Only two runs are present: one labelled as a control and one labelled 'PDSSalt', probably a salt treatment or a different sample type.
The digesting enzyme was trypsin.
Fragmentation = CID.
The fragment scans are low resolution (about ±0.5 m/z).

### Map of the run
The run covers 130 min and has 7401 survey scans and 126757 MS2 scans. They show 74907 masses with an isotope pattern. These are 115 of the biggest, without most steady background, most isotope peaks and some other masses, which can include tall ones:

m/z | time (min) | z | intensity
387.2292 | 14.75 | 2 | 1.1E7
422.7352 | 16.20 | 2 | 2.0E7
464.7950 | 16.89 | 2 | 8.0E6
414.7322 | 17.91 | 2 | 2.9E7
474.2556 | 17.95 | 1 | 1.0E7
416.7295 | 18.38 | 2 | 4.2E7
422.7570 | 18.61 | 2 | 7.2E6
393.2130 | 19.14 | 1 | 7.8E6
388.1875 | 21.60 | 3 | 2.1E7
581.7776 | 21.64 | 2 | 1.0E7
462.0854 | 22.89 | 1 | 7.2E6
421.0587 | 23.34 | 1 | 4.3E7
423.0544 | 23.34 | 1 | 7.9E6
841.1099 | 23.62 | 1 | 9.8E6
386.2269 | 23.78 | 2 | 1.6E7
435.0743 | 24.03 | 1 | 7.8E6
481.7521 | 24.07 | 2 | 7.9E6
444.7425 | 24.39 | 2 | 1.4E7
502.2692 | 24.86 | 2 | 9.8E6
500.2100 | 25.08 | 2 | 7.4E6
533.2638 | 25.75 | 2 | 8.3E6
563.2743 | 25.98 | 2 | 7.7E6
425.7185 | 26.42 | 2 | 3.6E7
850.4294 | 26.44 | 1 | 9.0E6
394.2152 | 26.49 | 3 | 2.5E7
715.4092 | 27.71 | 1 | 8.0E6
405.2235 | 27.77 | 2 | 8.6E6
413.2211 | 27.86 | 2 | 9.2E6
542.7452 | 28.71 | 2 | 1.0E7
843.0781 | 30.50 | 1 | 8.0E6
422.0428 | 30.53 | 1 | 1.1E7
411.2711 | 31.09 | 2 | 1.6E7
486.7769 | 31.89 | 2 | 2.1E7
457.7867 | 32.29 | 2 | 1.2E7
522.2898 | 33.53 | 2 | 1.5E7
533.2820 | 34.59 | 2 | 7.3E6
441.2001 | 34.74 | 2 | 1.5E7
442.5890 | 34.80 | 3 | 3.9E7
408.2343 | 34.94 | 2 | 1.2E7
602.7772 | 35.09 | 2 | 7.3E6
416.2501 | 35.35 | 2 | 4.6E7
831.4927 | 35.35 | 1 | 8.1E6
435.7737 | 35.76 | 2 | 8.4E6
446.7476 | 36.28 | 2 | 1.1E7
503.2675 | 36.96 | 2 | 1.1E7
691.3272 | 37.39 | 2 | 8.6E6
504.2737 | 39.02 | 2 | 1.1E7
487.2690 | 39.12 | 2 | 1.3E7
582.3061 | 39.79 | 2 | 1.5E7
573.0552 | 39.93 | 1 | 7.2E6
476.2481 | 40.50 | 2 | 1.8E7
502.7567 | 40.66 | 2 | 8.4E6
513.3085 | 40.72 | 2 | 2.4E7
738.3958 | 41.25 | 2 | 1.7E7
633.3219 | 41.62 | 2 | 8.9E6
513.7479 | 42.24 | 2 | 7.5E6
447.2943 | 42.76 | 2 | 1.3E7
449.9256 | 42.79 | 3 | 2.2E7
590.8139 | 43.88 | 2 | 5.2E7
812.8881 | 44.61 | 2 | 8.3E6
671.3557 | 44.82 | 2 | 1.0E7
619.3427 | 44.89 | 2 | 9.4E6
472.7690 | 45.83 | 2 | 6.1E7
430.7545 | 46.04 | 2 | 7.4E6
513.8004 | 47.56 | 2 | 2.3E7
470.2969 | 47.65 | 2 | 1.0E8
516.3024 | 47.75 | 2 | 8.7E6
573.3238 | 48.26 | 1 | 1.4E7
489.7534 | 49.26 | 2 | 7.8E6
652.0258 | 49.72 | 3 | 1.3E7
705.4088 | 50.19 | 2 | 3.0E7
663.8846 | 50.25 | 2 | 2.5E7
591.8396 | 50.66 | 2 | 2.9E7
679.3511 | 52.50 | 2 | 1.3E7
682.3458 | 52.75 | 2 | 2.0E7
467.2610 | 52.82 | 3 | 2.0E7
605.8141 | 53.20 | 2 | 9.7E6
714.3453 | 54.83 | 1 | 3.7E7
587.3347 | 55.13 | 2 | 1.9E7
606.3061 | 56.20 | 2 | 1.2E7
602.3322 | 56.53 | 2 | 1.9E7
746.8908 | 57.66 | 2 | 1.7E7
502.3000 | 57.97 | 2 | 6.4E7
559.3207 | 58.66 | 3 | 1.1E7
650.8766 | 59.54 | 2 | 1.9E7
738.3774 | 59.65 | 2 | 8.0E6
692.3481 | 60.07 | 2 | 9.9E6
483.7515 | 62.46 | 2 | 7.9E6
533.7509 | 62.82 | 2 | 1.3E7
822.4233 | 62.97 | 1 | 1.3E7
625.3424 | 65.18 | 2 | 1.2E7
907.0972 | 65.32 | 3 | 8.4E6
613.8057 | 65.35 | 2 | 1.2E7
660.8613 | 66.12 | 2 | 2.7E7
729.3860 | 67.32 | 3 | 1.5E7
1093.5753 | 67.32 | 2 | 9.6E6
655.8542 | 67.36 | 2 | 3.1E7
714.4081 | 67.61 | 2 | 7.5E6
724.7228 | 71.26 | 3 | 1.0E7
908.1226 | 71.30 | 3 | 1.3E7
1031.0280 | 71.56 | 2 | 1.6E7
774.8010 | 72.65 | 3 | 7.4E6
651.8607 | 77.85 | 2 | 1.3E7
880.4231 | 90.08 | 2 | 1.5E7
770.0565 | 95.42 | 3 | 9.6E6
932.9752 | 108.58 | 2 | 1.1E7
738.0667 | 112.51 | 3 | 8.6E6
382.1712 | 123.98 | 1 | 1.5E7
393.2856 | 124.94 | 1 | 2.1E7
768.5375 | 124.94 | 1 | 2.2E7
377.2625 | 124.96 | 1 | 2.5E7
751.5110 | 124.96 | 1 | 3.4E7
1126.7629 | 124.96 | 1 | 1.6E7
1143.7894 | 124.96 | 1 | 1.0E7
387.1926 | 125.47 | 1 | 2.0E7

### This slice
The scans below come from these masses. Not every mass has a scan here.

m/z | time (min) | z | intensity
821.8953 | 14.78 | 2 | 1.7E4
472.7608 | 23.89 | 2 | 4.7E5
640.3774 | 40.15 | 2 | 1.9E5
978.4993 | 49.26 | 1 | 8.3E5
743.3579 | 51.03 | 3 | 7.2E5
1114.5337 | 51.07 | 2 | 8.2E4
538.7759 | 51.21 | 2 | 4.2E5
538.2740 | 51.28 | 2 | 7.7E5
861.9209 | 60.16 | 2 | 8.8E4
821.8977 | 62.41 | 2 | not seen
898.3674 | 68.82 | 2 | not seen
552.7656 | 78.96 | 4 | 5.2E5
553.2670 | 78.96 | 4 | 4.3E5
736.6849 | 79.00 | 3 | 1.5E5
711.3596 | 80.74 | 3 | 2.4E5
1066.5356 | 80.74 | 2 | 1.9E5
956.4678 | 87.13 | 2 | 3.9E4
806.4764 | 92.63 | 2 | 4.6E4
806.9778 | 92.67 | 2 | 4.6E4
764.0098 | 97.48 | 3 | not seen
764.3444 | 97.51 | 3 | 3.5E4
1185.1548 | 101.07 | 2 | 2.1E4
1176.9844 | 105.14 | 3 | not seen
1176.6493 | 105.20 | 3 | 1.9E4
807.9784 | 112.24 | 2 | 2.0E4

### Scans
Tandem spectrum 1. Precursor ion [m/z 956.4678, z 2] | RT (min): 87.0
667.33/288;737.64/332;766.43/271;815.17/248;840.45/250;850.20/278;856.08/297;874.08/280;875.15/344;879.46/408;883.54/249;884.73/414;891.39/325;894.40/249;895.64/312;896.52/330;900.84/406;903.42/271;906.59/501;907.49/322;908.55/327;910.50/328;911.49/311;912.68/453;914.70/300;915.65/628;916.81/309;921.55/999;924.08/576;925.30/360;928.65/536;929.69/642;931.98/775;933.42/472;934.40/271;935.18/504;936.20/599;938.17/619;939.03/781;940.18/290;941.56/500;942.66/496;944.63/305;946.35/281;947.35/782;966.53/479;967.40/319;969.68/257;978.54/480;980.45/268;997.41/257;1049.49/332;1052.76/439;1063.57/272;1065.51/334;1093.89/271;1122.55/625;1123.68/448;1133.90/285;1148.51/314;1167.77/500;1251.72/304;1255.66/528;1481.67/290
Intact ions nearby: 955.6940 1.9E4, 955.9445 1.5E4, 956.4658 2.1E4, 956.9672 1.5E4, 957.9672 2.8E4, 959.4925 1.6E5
Fragment ions:
y5	667.33
y6 +V	766.43
y7 +L	879.46
y8 +S	966.53
y9 +V	1065.51
y10 +G	1122.55
y11 +E	1251.72
y13 +TE	1481.67
b9	946.35
prec-H2O++	947.35
y8 iso1	967.40
y10 iso1	1123.68
Assignment: MADITEEGVSLVEDLYK (confidence 0.90)

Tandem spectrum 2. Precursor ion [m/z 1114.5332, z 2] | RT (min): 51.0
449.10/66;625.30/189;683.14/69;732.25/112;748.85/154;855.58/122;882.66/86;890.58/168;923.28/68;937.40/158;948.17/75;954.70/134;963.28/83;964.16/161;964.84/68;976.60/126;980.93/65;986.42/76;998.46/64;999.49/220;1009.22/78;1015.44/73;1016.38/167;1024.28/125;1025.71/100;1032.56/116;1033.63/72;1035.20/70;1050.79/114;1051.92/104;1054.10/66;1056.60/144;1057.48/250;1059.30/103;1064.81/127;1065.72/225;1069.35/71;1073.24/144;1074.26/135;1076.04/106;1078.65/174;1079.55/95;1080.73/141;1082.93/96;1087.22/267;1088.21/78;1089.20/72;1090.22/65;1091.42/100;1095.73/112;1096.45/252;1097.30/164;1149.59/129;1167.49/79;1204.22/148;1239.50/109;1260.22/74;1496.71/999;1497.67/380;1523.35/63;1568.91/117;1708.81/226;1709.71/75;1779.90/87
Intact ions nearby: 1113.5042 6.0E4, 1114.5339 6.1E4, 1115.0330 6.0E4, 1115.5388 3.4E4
Fragment ions:
y5	625.30
y8 +AQL	937.40
y10 +PD	1149.59
y13 +PSY	1496.71
y13++	748.85
y15 +PD	1708.81
y16 +A	1779.90
y16++	890.58
b4	449.10
b7 +APD	732.25
b10 +PSY	1079.55
y13 iso1	1497.67
y15 iso1	1709.71
Assignment: YSVVAPDPSYPDAQLPESHR (confidence 0.90)

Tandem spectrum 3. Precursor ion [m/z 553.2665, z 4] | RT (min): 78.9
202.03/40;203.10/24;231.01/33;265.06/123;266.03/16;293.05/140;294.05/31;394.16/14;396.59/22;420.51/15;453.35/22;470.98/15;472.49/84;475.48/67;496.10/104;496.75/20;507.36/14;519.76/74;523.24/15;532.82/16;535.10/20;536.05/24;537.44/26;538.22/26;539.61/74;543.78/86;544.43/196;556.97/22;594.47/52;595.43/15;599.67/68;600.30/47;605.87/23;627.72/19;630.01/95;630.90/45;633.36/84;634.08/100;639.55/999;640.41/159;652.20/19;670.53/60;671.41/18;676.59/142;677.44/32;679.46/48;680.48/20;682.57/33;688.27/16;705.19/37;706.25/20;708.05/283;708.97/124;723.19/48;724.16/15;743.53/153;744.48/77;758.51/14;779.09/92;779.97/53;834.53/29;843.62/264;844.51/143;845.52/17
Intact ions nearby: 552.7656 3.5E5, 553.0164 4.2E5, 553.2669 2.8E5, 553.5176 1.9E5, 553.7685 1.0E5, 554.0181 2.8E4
Fragment ions:
y4	538.22
y9++	594.47
y10++ +A	630.01
y11++ +V	679.46
y12++ +G	708.05
y12+++	472.49
y13++ +A	743.53
y13+++	496.10
y14++ +A	779.09
y15++ +E	843.62
y17+++ +TE	639.55
b2 +YE	293.05
b6	723.19
b6-H2O	705.19
a2	265.06
b6-H2O iso1	706.25
b6 iso1	724.16
Assignment: YETEEAAGVAHFVEHMLFK isolated at M+2 (confidence 0.99)

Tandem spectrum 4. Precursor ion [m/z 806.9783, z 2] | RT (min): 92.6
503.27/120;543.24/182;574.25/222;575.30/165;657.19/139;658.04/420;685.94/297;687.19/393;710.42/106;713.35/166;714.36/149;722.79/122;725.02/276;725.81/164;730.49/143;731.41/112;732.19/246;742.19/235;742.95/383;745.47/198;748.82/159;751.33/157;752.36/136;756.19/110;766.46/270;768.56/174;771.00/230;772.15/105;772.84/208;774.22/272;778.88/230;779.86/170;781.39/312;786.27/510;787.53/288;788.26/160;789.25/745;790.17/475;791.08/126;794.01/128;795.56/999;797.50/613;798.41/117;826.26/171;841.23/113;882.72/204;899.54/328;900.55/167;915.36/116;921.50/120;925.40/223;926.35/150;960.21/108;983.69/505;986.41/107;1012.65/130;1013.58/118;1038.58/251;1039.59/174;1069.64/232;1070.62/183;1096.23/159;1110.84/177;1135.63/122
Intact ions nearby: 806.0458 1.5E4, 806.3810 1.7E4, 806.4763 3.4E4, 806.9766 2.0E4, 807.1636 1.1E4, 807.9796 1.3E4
Fragment ions:
y5	503.27
y6 +A	574.25
y7 +L	687.19
y8 +V	786.27
y9 +L	899.54
y10 +L	1012.65
y11 +G	1069.64
y14++ +GPF	685.94
b6	543.24
b8 +GL	713.35
b10 +LV	925.40
b11 +L	1038.58
prec-H2O++	797.50
y9 iso1	900.55
b10 iso1	926.35
b11 iso1	1039.59
y11 iso1	1070.62
Assignment: GALGPFGLLVLADGALK isolated at M+1 (confidence 0.99)

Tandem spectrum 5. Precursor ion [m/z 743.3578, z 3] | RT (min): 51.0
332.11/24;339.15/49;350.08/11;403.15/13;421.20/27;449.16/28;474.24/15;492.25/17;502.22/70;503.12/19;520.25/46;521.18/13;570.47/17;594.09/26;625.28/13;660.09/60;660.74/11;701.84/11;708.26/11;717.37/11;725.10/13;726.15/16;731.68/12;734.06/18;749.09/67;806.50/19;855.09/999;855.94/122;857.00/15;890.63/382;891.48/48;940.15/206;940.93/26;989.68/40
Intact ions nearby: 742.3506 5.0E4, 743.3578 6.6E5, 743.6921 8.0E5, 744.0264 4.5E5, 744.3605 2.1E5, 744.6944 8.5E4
Same neutral mass as scan 2, in a different charge state and at about the same time. Recurring here: scan 2's b4, y13++ and y16++.
Fragment ions:
y13++	749.09
y15++ +PD	855.09
y16++ +A	890.63
y16+++	594.09
y17++ +V	940.15
y18++ +V	989.68
y18+++	660.09
b4	449.16
b5 +A	520.25
b3-H2O	332.11
b5-H2O	502.22
a4	421.20
b5-H2O iso1	503.12
b5 iso1	521.18
Assignment: YSVVAPDPSYPDAQLPESHR (confidence 0.90)

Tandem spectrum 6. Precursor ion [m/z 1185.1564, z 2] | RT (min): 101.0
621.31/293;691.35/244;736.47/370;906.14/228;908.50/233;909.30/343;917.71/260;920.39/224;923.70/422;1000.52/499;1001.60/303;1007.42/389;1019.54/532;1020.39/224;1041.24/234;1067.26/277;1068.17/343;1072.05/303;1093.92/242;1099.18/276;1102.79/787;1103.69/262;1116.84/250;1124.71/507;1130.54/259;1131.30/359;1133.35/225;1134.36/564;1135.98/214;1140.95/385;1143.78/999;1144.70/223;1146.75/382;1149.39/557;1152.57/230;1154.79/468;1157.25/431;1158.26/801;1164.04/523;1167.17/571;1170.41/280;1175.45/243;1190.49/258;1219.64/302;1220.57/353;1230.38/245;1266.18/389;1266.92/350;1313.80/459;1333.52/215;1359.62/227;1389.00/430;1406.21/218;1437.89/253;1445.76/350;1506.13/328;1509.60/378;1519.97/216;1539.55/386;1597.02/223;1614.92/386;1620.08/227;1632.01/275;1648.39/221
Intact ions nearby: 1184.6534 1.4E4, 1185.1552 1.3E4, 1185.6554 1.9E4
Fragment ions:
y5	621.31
y6 +D	736.47
y9 +LAV	1019.54
y11 +SI	1219.64
y13 +IL	1445.76
b9	923.70
y9 iso1	1020.39
Assignment: EPPLVTANTILSILAVDYPVDK isolated at M+1 (confidence 0.25); or EPPLITANTVLSILAVDYPVDK isolated at M+1 (confidence 0.15); or other (confidence 0.60)

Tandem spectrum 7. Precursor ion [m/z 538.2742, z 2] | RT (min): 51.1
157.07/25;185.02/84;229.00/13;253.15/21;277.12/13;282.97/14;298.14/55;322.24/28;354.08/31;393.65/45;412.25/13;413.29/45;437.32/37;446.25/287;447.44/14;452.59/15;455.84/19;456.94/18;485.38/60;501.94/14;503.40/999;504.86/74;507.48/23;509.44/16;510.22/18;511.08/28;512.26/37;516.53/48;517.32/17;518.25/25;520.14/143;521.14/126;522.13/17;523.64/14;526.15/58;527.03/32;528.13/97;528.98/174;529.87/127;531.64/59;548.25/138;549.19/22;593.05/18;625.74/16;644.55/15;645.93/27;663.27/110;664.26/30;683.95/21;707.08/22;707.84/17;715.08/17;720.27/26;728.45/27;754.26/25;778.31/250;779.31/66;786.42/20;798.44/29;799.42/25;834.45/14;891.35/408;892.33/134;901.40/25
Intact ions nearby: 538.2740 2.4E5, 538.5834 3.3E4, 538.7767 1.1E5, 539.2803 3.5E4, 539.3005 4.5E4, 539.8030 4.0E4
Fragment ions:
y2 +FR	322.24
y4 +PE	548.25
y5 +D	663.27
y6 +D	778.31
y7 +L	891.35
y7++	446.25
b2 +AL	185.02
b3 +L	298.14
b4 +D	413.29
b5 +D	528.13
b7 +PE	754.26
b8 +F	901.40
prec-H2O++	528.98
y4 iso1	549.19
y5 iso1	664.26
y6 iso1	779.31
y7 iso1	892.33
Assignment: ALLDDPEFR (confidence 0.99)

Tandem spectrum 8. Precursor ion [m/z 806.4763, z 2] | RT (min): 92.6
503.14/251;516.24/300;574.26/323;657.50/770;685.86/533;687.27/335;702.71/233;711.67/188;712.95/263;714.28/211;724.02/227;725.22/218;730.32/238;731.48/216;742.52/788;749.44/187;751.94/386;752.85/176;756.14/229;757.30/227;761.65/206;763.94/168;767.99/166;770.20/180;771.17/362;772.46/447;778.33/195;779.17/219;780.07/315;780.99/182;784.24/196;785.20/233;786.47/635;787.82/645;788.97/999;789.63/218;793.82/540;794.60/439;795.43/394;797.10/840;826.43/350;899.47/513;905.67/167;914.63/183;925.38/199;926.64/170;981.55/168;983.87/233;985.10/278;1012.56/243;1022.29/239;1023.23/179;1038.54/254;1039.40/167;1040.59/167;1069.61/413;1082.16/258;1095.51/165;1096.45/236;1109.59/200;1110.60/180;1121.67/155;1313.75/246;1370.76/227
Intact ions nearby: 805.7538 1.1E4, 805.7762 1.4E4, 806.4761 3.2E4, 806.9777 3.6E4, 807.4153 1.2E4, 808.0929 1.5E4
Fragment ions:
y5	503.14
y6 +A	574.26
y7 +L	687.27
y8 +V	786.47
y9 +L	899.47
y10 +L	1012.56
y11 +G	1069.61
y13 +PF	1313.75
y13++	657.50
y14 +G	1370.76
y14++	685.86
y15++ +L	742.52
b9	826.43
b10 +V	925.38
b11 +L	1038.54
b12 +A	1109.59
prec-H2O++	797.10
b11 iso1	1039.40
Assignment: GALGPFGLLVLADGALK (confidence 0.99)

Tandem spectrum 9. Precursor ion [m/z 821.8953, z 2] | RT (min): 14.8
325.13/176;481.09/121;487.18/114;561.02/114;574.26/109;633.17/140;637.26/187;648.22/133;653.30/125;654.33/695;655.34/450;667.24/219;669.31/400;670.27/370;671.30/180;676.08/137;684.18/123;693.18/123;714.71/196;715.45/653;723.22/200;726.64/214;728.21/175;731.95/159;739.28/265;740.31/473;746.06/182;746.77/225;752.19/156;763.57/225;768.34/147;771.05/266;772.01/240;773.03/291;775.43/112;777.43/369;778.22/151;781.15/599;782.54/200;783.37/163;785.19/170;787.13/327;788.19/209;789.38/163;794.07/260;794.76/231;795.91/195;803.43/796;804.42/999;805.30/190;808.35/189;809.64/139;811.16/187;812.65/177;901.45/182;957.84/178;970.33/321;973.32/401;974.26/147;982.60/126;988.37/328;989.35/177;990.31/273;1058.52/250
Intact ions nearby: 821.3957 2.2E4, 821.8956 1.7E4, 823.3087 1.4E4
Fragment ions: none
Assignment: none found

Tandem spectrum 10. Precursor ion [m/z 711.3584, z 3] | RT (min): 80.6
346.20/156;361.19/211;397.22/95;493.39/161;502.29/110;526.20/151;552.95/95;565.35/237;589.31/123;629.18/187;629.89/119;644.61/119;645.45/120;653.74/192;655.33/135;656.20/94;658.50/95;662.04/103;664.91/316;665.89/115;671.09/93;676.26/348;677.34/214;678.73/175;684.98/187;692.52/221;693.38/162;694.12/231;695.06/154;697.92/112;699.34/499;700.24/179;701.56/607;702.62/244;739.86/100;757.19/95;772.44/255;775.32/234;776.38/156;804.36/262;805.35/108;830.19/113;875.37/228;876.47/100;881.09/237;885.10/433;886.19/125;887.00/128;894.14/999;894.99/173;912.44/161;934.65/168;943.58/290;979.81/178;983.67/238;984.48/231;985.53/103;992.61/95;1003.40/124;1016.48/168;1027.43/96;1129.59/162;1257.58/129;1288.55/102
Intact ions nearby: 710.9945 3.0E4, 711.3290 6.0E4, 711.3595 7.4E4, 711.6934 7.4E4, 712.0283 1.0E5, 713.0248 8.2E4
Fragment ions:
y2 +WR	361.19
y4 +DL	589.31
y5 +S	676.26
y6 +Q	804.36
y7 +A	875.37
y8 +Q	1003.40
y8++	502.29
y15++	894.14
y16++ +V	943.58
b3 +VFV	346.20
b9	1016.48
b10 +L	1129.59
b10++	565.35
b11 +Q	1257.58
b11++	629.18
b12++ +A	664.91
b14++ +QS	772.44
b15++ +D	830.19
y15-H2O++	885.10
b5-H2O	526.20
y6 iso1	805.35
y7 iso1	876.47
Assignment: VFVPTDDELLQAQSDLWR (confidence 0.99)

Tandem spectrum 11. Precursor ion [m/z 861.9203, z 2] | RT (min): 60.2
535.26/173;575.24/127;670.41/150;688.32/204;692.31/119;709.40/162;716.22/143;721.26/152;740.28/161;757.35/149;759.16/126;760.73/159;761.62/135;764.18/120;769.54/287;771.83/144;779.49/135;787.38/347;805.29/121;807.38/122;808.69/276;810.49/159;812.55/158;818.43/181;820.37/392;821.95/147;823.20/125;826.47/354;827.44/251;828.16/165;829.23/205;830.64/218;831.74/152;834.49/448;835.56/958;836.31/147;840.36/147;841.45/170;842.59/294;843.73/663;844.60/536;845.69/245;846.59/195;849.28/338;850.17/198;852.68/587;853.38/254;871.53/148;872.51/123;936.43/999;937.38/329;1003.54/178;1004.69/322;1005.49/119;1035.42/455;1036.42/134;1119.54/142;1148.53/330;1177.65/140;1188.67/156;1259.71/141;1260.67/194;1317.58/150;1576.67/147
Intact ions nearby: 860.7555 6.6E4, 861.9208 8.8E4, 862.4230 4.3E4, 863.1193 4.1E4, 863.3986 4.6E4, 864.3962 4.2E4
Fragment ions:
y4	535.26
y6 +DA	721.26
y7 +Q	849.28
y8 +S	936.43
y9 +V	1035.42
y10 +L	1148.53
b6	575.24
b7 +L	688.32
b8 +V	787.38
b12	1188.67
b13 +E	1317.58
b15 +QM	1576.67
b7-H2O	670.41
prec-H2O++	852.68
y7 iso1	850.17
y8 iso1	937.38
y9 iso1	1036.42
Assignment: LGADAFLVSQDAEQMK (confidence 0.99)

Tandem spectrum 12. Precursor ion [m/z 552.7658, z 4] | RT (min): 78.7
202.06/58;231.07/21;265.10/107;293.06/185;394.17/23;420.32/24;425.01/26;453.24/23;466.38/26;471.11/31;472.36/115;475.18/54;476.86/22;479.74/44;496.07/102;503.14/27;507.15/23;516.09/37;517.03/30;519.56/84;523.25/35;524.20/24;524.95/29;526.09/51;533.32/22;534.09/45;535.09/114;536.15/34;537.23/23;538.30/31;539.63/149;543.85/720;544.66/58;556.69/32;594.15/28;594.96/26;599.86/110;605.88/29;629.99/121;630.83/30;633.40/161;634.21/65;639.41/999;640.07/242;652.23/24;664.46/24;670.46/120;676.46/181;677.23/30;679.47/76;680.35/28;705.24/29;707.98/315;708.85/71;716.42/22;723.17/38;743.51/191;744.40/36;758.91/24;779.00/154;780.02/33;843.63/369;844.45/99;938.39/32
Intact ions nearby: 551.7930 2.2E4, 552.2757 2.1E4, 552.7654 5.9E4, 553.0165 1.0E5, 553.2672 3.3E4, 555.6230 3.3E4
Fragment ions:
y4	538.30
y10++	629.99
y11++ +V	679.47
y12++ +G	707.98
y12+++	472.36
y13++ +A	743.51
y13+++	496.07
y14++ +A	779.00
y15++ +E	843.63
b2 +YE	293.06
b3 +T	394.17
b4 +E	523.25
b5 +E	652.23
b6 +A	723.17
y11-H2O++	670.46
b6-H2O	705.24
a2	265.10
y17+++ or b17+++	639.41
Assignment: YETEEAAGVAHFVEHMLFK (confidence 0.99)

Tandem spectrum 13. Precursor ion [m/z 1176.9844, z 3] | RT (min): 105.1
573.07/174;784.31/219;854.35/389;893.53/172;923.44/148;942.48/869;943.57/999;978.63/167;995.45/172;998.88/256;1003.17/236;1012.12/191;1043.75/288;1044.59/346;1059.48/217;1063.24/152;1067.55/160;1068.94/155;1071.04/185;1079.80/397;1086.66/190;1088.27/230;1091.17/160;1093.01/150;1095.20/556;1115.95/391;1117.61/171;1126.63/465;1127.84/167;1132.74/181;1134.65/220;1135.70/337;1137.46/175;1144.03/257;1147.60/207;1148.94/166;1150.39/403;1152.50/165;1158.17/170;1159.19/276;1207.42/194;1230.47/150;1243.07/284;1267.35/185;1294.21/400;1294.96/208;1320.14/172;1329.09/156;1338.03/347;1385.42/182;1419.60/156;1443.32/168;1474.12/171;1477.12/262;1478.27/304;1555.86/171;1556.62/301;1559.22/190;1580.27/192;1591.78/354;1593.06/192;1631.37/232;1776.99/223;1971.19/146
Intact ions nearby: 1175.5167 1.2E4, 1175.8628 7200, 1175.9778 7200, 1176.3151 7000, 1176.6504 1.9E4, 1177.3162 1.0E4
Fragment ions:
y10	942.48
y11 +T	1043.75
y18++	784.31
y25++	1117.61
y33++	1478.27
b8	854.35
b26++	1207.42
b27++ +A	1243.07
Assignment: DAILC[Carbamidomethyl]PAIPSAALALLLAGEPAAAAAATPPPAAPAPPK isolated at M+2 (confidence 0.55); or other (confidence 0.45)

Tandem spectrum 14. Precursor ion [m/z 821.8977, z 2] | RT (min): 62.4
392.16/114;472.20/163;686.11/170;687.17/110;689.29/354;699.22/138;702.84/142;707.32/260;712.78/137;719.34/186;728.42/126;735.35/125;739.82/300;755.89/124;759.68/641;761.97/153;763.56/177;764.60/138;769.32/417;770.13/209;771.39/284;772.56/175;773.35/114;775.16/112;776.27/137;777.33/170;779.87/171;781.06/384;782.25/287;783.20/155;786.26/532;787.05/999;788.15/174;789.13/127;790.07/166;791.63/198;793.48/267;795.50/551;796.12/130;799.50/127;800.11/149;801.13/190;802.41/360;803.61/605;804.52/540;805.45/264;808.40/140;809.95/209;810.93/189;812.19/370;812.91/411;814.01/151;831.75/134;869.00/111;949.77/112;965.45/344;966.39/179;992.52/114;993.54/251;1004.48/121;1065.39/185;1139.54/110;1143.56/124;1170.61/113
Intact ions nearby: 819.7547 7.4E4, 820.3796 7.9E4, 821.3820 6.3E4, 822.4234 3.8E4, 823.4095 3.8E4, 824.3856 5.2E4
Fragment ions:
y6	689.29
y7 +L	802.41
y8 +Y	965.45
y12++	712.78
y13++ +F	786.26
prec-H2O++	812.91
y8 iso1	966.39
Assignment: AFLC[Carbamidomethyl]DAYLTEQVGR (confidence 0.90)

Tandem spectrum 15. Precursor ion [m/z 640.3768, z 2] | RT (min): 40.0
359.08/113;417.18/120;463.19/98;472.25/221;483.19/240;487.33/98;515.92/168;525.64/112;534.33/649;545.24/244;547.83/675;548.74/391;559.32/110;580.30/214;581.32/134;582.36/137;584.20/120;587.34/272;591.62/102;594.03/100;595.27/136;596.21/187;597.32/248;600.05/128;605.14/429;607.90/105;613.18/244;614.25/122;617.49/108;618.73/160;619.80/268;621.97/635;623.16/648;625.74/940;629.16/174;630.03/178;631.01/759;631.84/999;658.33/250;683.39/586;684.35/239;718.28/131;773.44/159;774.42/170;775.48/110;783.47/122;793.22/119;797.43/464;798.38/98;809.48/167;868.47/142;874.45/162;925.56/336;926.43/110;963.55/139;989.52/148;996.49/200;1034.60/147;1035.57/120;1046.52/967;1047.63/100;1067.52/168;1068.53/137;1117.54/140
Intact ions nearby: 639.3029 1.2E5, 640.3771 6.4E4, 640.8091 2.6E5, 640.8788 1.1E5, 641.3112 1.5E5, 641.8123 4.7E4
Fragment ions:
y3 +IAR	359.08
y4 +Q	487.33
y6 +PV	683.39
y7 +N	797.43
y8 +A	868.47
y9 +G	925.56
y10 +A	996.49
y11 +A	1067.52
y11++	534.33
b6	483.19
b7 +N	597.32
b11	1034.60
b7-NH3	580.30
prec-H2O++	631.01
y6 iso1	684.35
y7 iso1	798.38
y9 iso1	926.43
b11 iso1	1035.57
y11 iso1	1068.53
Assignment: IVAAGANPVQIAR (confidence 0.99)

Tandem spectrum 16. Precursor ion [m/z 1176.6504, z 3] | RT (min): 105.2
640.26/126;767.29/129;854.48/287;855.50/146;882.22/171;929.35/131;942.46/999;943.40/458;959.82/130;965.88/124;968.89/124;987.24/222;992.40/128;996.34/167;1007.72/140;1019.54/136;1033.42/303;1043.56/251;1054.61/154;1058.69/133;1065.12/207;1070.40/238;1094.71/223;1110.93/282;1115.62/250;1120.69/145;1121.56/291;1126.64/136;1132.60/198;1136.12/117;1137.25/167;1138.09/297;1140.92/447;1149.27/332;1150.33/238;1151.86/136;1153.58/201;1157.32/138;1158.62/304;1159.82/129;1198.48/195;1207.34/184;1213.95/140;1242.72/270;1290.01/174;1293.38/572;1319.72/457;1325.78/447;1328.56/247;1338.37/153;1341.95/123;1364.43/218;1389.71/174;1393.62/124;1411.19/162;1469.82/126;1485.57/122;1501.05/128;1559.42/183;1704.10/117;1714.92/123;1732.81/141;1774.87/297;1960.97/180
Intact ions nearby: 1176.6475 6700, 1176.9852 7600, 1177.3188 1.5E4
Fragment ions:
y10	942.46
y11 +T	1043.56
y17	1469.82
y22++	968.89
y31++	1393.62
b8	854.48
b14	1364.43
b18	1774.87
b20 +GE	1960.97
b22++ +PA	1065.12
b24++ +AA	1136.12
b26++ +AA	1207.34
b27++ +A	1242.72
b28++ +T	1293.38
b29++ +P	1341.95
b8 iso1	855.50
y10 iso1	943.40
Assignment: DAILC[Carbamidomethyl]PAIPSAALALLLAGEPAAAAAATPPPAAPAPPK isolated at M+1 (confidence 0.90)

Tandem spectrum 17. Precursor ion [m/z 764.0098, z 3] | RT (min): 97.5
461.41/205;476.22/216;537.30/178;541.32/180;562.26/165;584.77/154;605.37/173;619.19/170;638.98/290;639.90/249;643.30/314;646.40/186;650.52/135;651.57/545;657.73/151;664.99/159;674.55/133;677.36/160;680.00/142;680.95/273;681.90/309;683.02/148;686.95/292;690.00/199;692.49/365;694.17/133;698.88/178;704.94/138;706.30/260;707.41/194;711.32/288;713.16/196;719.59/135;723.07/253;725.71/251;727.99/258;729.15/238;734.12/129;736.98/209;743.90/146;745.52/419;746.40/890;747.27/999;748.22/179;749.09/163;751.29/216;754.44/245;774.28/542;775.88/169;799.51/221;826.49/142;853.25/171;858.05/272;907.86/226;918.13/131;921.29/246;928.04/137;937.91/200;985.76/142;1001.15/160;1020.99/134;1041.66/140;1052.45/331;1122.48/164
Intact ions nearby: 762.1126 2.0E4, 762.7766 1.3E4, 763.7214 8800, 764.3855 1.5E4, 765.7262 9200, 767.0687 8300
Fragment ions:
y5	677.36
y6 +P	774.28
y7 +F	921.29
b7	706.30
b11	1122.48
b12++ +S	605.37
Assignment: YSLGDAVDMAVSC[Carbamidomethyl]FPEMLER (confidence 0.90)

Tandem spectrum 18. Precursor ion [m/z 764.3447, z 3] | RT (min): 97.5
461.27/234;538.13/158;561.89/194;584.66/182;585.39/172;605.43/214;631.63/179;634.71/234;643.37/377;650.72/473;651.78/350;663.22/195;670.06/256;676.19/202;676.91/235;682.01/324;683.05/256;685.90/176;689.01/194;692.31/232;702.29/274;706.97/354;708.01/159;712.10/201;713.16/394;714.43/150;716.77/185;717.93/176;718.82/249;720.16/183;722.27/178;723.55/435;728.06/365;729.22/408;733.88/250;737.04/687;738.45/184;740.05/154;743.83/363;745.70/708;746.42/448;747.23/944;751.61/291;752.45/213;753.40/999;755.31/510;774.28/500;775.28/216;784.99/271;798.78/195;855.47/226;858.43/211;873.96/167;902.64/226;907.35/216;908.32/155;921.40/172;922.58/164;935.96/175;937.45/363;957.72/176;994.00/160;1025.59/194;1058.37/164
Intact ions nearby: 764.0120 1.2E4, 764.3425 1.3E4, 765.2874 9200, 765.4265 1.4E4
Fragment ions:
y6	774.28
y7 +F	921.40
y11++	670.06
b11++	561.89
b12++ +S	605.43
b17++	937.45
b18++ +L	994.00
b19++ +E	1058.37
y6 iso1	775.28
Assignment: YSLGDAVDMAVSC[Carbamidomethyl]FPEMLER isolated at M+1 (confidence 0.75); or other (confidence 0.25)

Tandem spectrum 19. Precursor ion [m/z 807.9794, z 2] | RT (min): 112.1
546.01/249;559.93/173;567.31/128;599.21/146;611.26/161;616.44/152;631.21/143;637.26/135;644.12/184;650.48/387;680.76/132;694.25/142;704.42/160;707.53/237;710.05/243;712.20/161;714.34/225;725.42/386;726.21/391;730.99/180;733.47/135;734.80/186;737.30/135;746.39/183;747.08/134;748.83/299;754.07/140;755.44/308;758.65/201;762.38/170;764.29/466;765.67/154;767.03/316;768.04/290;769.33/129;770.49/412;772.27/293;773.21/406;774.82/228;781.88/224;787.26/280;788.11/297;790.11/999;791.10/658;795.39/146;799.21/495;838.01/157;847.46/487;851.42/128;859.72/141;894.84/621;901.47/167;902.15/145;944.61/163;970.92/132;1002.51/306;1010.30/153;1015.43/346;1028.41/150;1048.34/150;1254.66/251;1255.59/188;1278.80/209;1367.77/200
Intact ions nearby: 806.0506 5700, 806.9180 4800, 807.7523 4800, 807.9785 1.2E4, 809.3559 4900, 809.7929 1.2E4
Fragment ions:
b10	1028.41
b12 +LL	1254.66
b13 +L	1367.77
b8-H2O	795.39
prec-H2O++	799.21
b12 iso1	1255.59
Assignment: DGGLMLLLSQLLLTK (confidence 0.90)

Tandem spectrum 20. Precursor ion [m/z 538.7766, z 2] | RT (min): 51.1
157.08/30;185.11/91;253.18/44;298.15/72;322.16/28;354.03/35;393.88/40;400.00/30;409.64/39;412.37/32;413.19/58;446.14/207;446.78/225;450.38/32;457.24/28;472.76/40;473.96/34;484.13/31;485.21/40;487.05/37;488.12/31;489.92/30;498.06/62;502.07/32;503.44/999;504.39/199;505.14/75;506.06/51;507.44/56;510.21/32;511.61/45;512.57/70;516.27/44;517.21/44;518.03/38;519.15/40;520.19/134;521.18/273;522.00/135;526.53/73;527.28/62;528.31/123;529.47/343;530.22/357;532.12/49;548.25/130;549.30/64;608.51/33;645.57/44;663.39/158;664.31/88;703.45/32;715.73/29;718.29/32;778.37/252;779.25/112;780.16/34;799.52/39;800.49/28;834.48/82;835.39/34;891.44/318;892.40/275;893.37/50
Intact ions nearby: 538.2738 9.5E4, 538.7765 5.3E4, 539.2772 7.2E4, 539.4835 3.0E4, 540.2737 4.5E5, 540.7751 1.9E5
Fragment ions:
y2 +FR	322.16
y4 +PE	548.25
y5 +D	663.39
y6 +D	778.37
y7 +L	891.44
y7++	446.14
b2 +AL	185.11
b3 +L	298.15
b4 +D	413.19
b5 +D	528.31
b5-H2O	510.21
prec-H2O++	529.47
prec-NH3++	530.22
y4 iso1	549.30
y5 iso1	664.31
y6 iso1	779.25
Assignment: ALLDDPEFR isolated at M+1 (confidence 0.99)

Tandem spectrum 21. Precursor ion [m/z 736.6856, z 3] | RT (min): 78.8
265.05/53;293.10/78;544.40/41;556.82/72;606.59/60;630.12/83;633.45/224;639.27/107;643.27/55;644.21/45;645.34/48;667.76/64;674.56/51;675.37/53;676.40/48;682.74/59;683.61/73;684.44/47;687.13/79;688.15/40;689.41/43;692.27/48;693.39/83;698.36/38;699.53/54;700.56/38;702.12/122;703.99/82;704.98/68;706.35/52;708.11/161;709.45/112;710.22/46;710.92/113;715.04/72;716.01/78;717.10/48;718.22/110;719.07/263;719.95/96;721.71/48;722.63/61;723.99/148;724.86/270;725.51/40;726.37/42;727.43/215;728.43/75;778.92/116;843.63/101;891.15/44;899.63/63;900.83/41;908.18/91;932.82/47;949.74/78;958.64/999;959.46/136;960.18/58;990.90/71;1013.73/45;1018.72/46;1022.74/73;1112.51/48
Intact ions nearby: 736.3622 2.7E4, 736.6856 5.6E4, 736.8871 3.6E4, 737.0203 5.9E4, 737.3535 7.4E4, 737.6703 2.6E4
Same neutral mass as scan 12, at another charge and at about the same time. Shared peaks include scan 12's b2, y10++, y12++, y14++ and y15++.
Fragment ions:
y5	675.37
y10++	630.12
y12++ +GV	708.11
y14++ +AA	778.92
y15++ +E	843.63
y16++ +E	908.18
y17++ +T	958.64
b2 +YE	293.10
a2	265.05
b17+++ or y17+++	639.27
Assignment: YETEEAAGVAHFVEHMLFK (confidence 0.90)

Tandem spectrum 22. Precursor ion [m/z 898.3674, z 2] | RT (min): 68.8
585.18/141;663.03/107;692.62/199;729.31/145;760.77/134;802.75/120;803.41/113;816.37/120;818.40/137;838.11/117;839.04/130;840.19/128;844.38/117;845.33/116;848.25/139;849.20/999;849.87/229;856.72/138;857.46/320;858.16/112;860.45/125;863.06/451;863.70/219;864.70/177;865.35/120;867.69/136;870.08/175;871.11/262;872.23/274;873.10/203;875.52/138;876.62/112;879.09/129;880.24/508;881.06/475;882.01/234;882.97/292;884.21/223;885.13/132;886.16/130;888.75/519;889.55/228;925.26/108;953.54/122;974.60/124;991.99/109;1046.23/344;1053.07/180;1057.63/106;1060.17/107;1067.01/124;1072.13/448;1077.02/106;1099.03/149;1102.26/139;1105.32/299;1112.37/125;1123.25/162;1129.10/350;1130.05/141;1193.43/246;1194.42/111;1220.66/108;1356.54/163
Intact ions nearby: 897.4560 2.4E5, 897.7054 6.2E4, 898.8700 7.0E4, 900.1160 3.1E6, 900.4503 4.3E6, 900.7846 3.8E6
Fragment ions:
y8	1046.23
y9 +F	1193.43
y10 +Y	1356.54
b4-H2O	585.18
y9 iso1	1194.42
Assignment: EFYYFYDQC[Carbamidomethyl]FEGK (confidence 0.60); or other (confidence 0.40)

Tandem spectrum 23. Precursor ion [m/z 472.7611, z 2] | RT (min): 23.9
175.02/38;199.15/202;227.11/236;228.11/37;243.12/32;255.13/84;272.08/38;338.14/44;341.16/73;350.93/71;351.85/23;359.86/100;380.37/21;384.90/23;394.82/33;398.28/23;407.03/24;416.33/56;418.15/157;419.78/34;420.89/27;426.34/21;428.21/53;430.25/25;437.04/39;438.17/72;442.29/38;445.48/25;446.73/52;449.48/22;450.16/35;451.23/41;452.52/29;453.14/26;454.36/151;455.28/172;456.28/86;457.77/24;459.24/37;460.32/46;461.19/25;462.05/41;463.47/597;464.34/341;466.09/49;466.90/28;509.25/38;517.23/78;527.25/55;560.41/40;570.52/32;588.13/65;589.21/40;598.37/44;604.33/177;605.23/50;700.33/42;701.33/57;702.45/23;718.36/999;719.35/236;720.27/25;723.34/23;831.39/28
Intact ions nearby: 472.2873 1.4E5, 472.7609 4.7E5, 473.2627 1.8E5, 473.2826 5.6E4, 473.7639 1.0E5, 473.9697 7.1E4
Fragment ions:
y1 +R	175.02
y3 +NE	418.15
y4 +V	517.23
y5 +S	604.33
y6 +N	718.36
y6++	359.86
y7 +L	831.39
b2 +LL	227.11
b3 +N	341.16
b4 +S	428.21
b5 +V	527.25
y6-H2O	700.33
b5-H2O	509.25
a2	199.15
prec-H2O++	463.47
y5 iso1	605.23
y6 iso1	719.35
Assignment: LLNSVNER (confidence 0.90)

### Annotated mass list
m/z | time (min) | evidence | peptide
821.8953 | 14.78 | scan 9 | unknown
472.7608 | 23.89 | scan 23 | LLNSVNER
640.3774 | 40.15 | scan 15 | IVAAGANPVQIAR
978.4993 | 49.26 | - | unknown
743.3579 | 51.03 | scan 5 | YSVVAPDPSYPDAQLPESHR
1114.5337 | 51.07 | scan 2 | YSVVAPDPSYPDAQLPESHR
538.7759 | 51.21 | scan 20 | ALLDDPEFR isolated at M+1
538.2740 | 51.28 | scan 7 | ALLDDPEFR
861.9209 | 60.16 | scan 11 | LGADAFLVSQDAEQMK
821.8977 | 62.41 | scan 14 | AFLC[Carbamidomethyl]DAYLTEQVGR
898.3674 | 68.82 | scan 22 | EFYYFYDQC[Carbamidomethyl]FEGK (uncertain)
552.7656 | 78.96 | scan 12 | YETEEAAGVAHFVEHMLFK
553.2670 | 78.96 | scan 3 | YETEEAAGVAHFVEHMLFK isolated at M+2
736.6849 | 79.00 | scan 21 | YETEEAAGVAHFVEHMLFK
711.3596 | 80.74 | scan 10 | VFVPTDDELLQAQSDLWR
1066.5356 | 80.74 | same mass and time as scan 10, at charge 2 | VFVPTDDELLQAQSDLWR
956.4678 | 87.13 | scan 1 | MADITEEGVSLVEDLYK
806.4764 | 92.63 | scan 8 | GALGPFGLLVLADGALK
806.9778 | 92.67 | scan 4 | GALGPFGLLVLADGALK isolated at M+1
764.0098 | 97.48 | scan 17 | YSLGDAVDMAVSC[Carbamidomethyl]FPEMLER
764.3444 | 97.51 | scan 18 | YSLGDAVDMAVSC[Carbamidomethyl]FPEMLER isolated at M+1 (uncertain)
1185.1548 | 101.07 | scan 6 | EPPLVTANTILSILAVDYPVDK isolated at M+1 (only a guess)
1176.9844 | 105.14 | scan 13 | DAILC[Carbamidomethyl]PAIPSAALALLLAGEPAAAAAATPPPAAPAPPK isolated at M+2 (uncertain)
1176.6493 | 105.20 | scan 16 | DAILC[Carbamidomethyl]PAIPSAALALLLAGEPAAAAAATPPPAAPAPPK isolated at M+1
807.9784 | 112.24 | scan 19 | DGGLMLLLSQLLLTK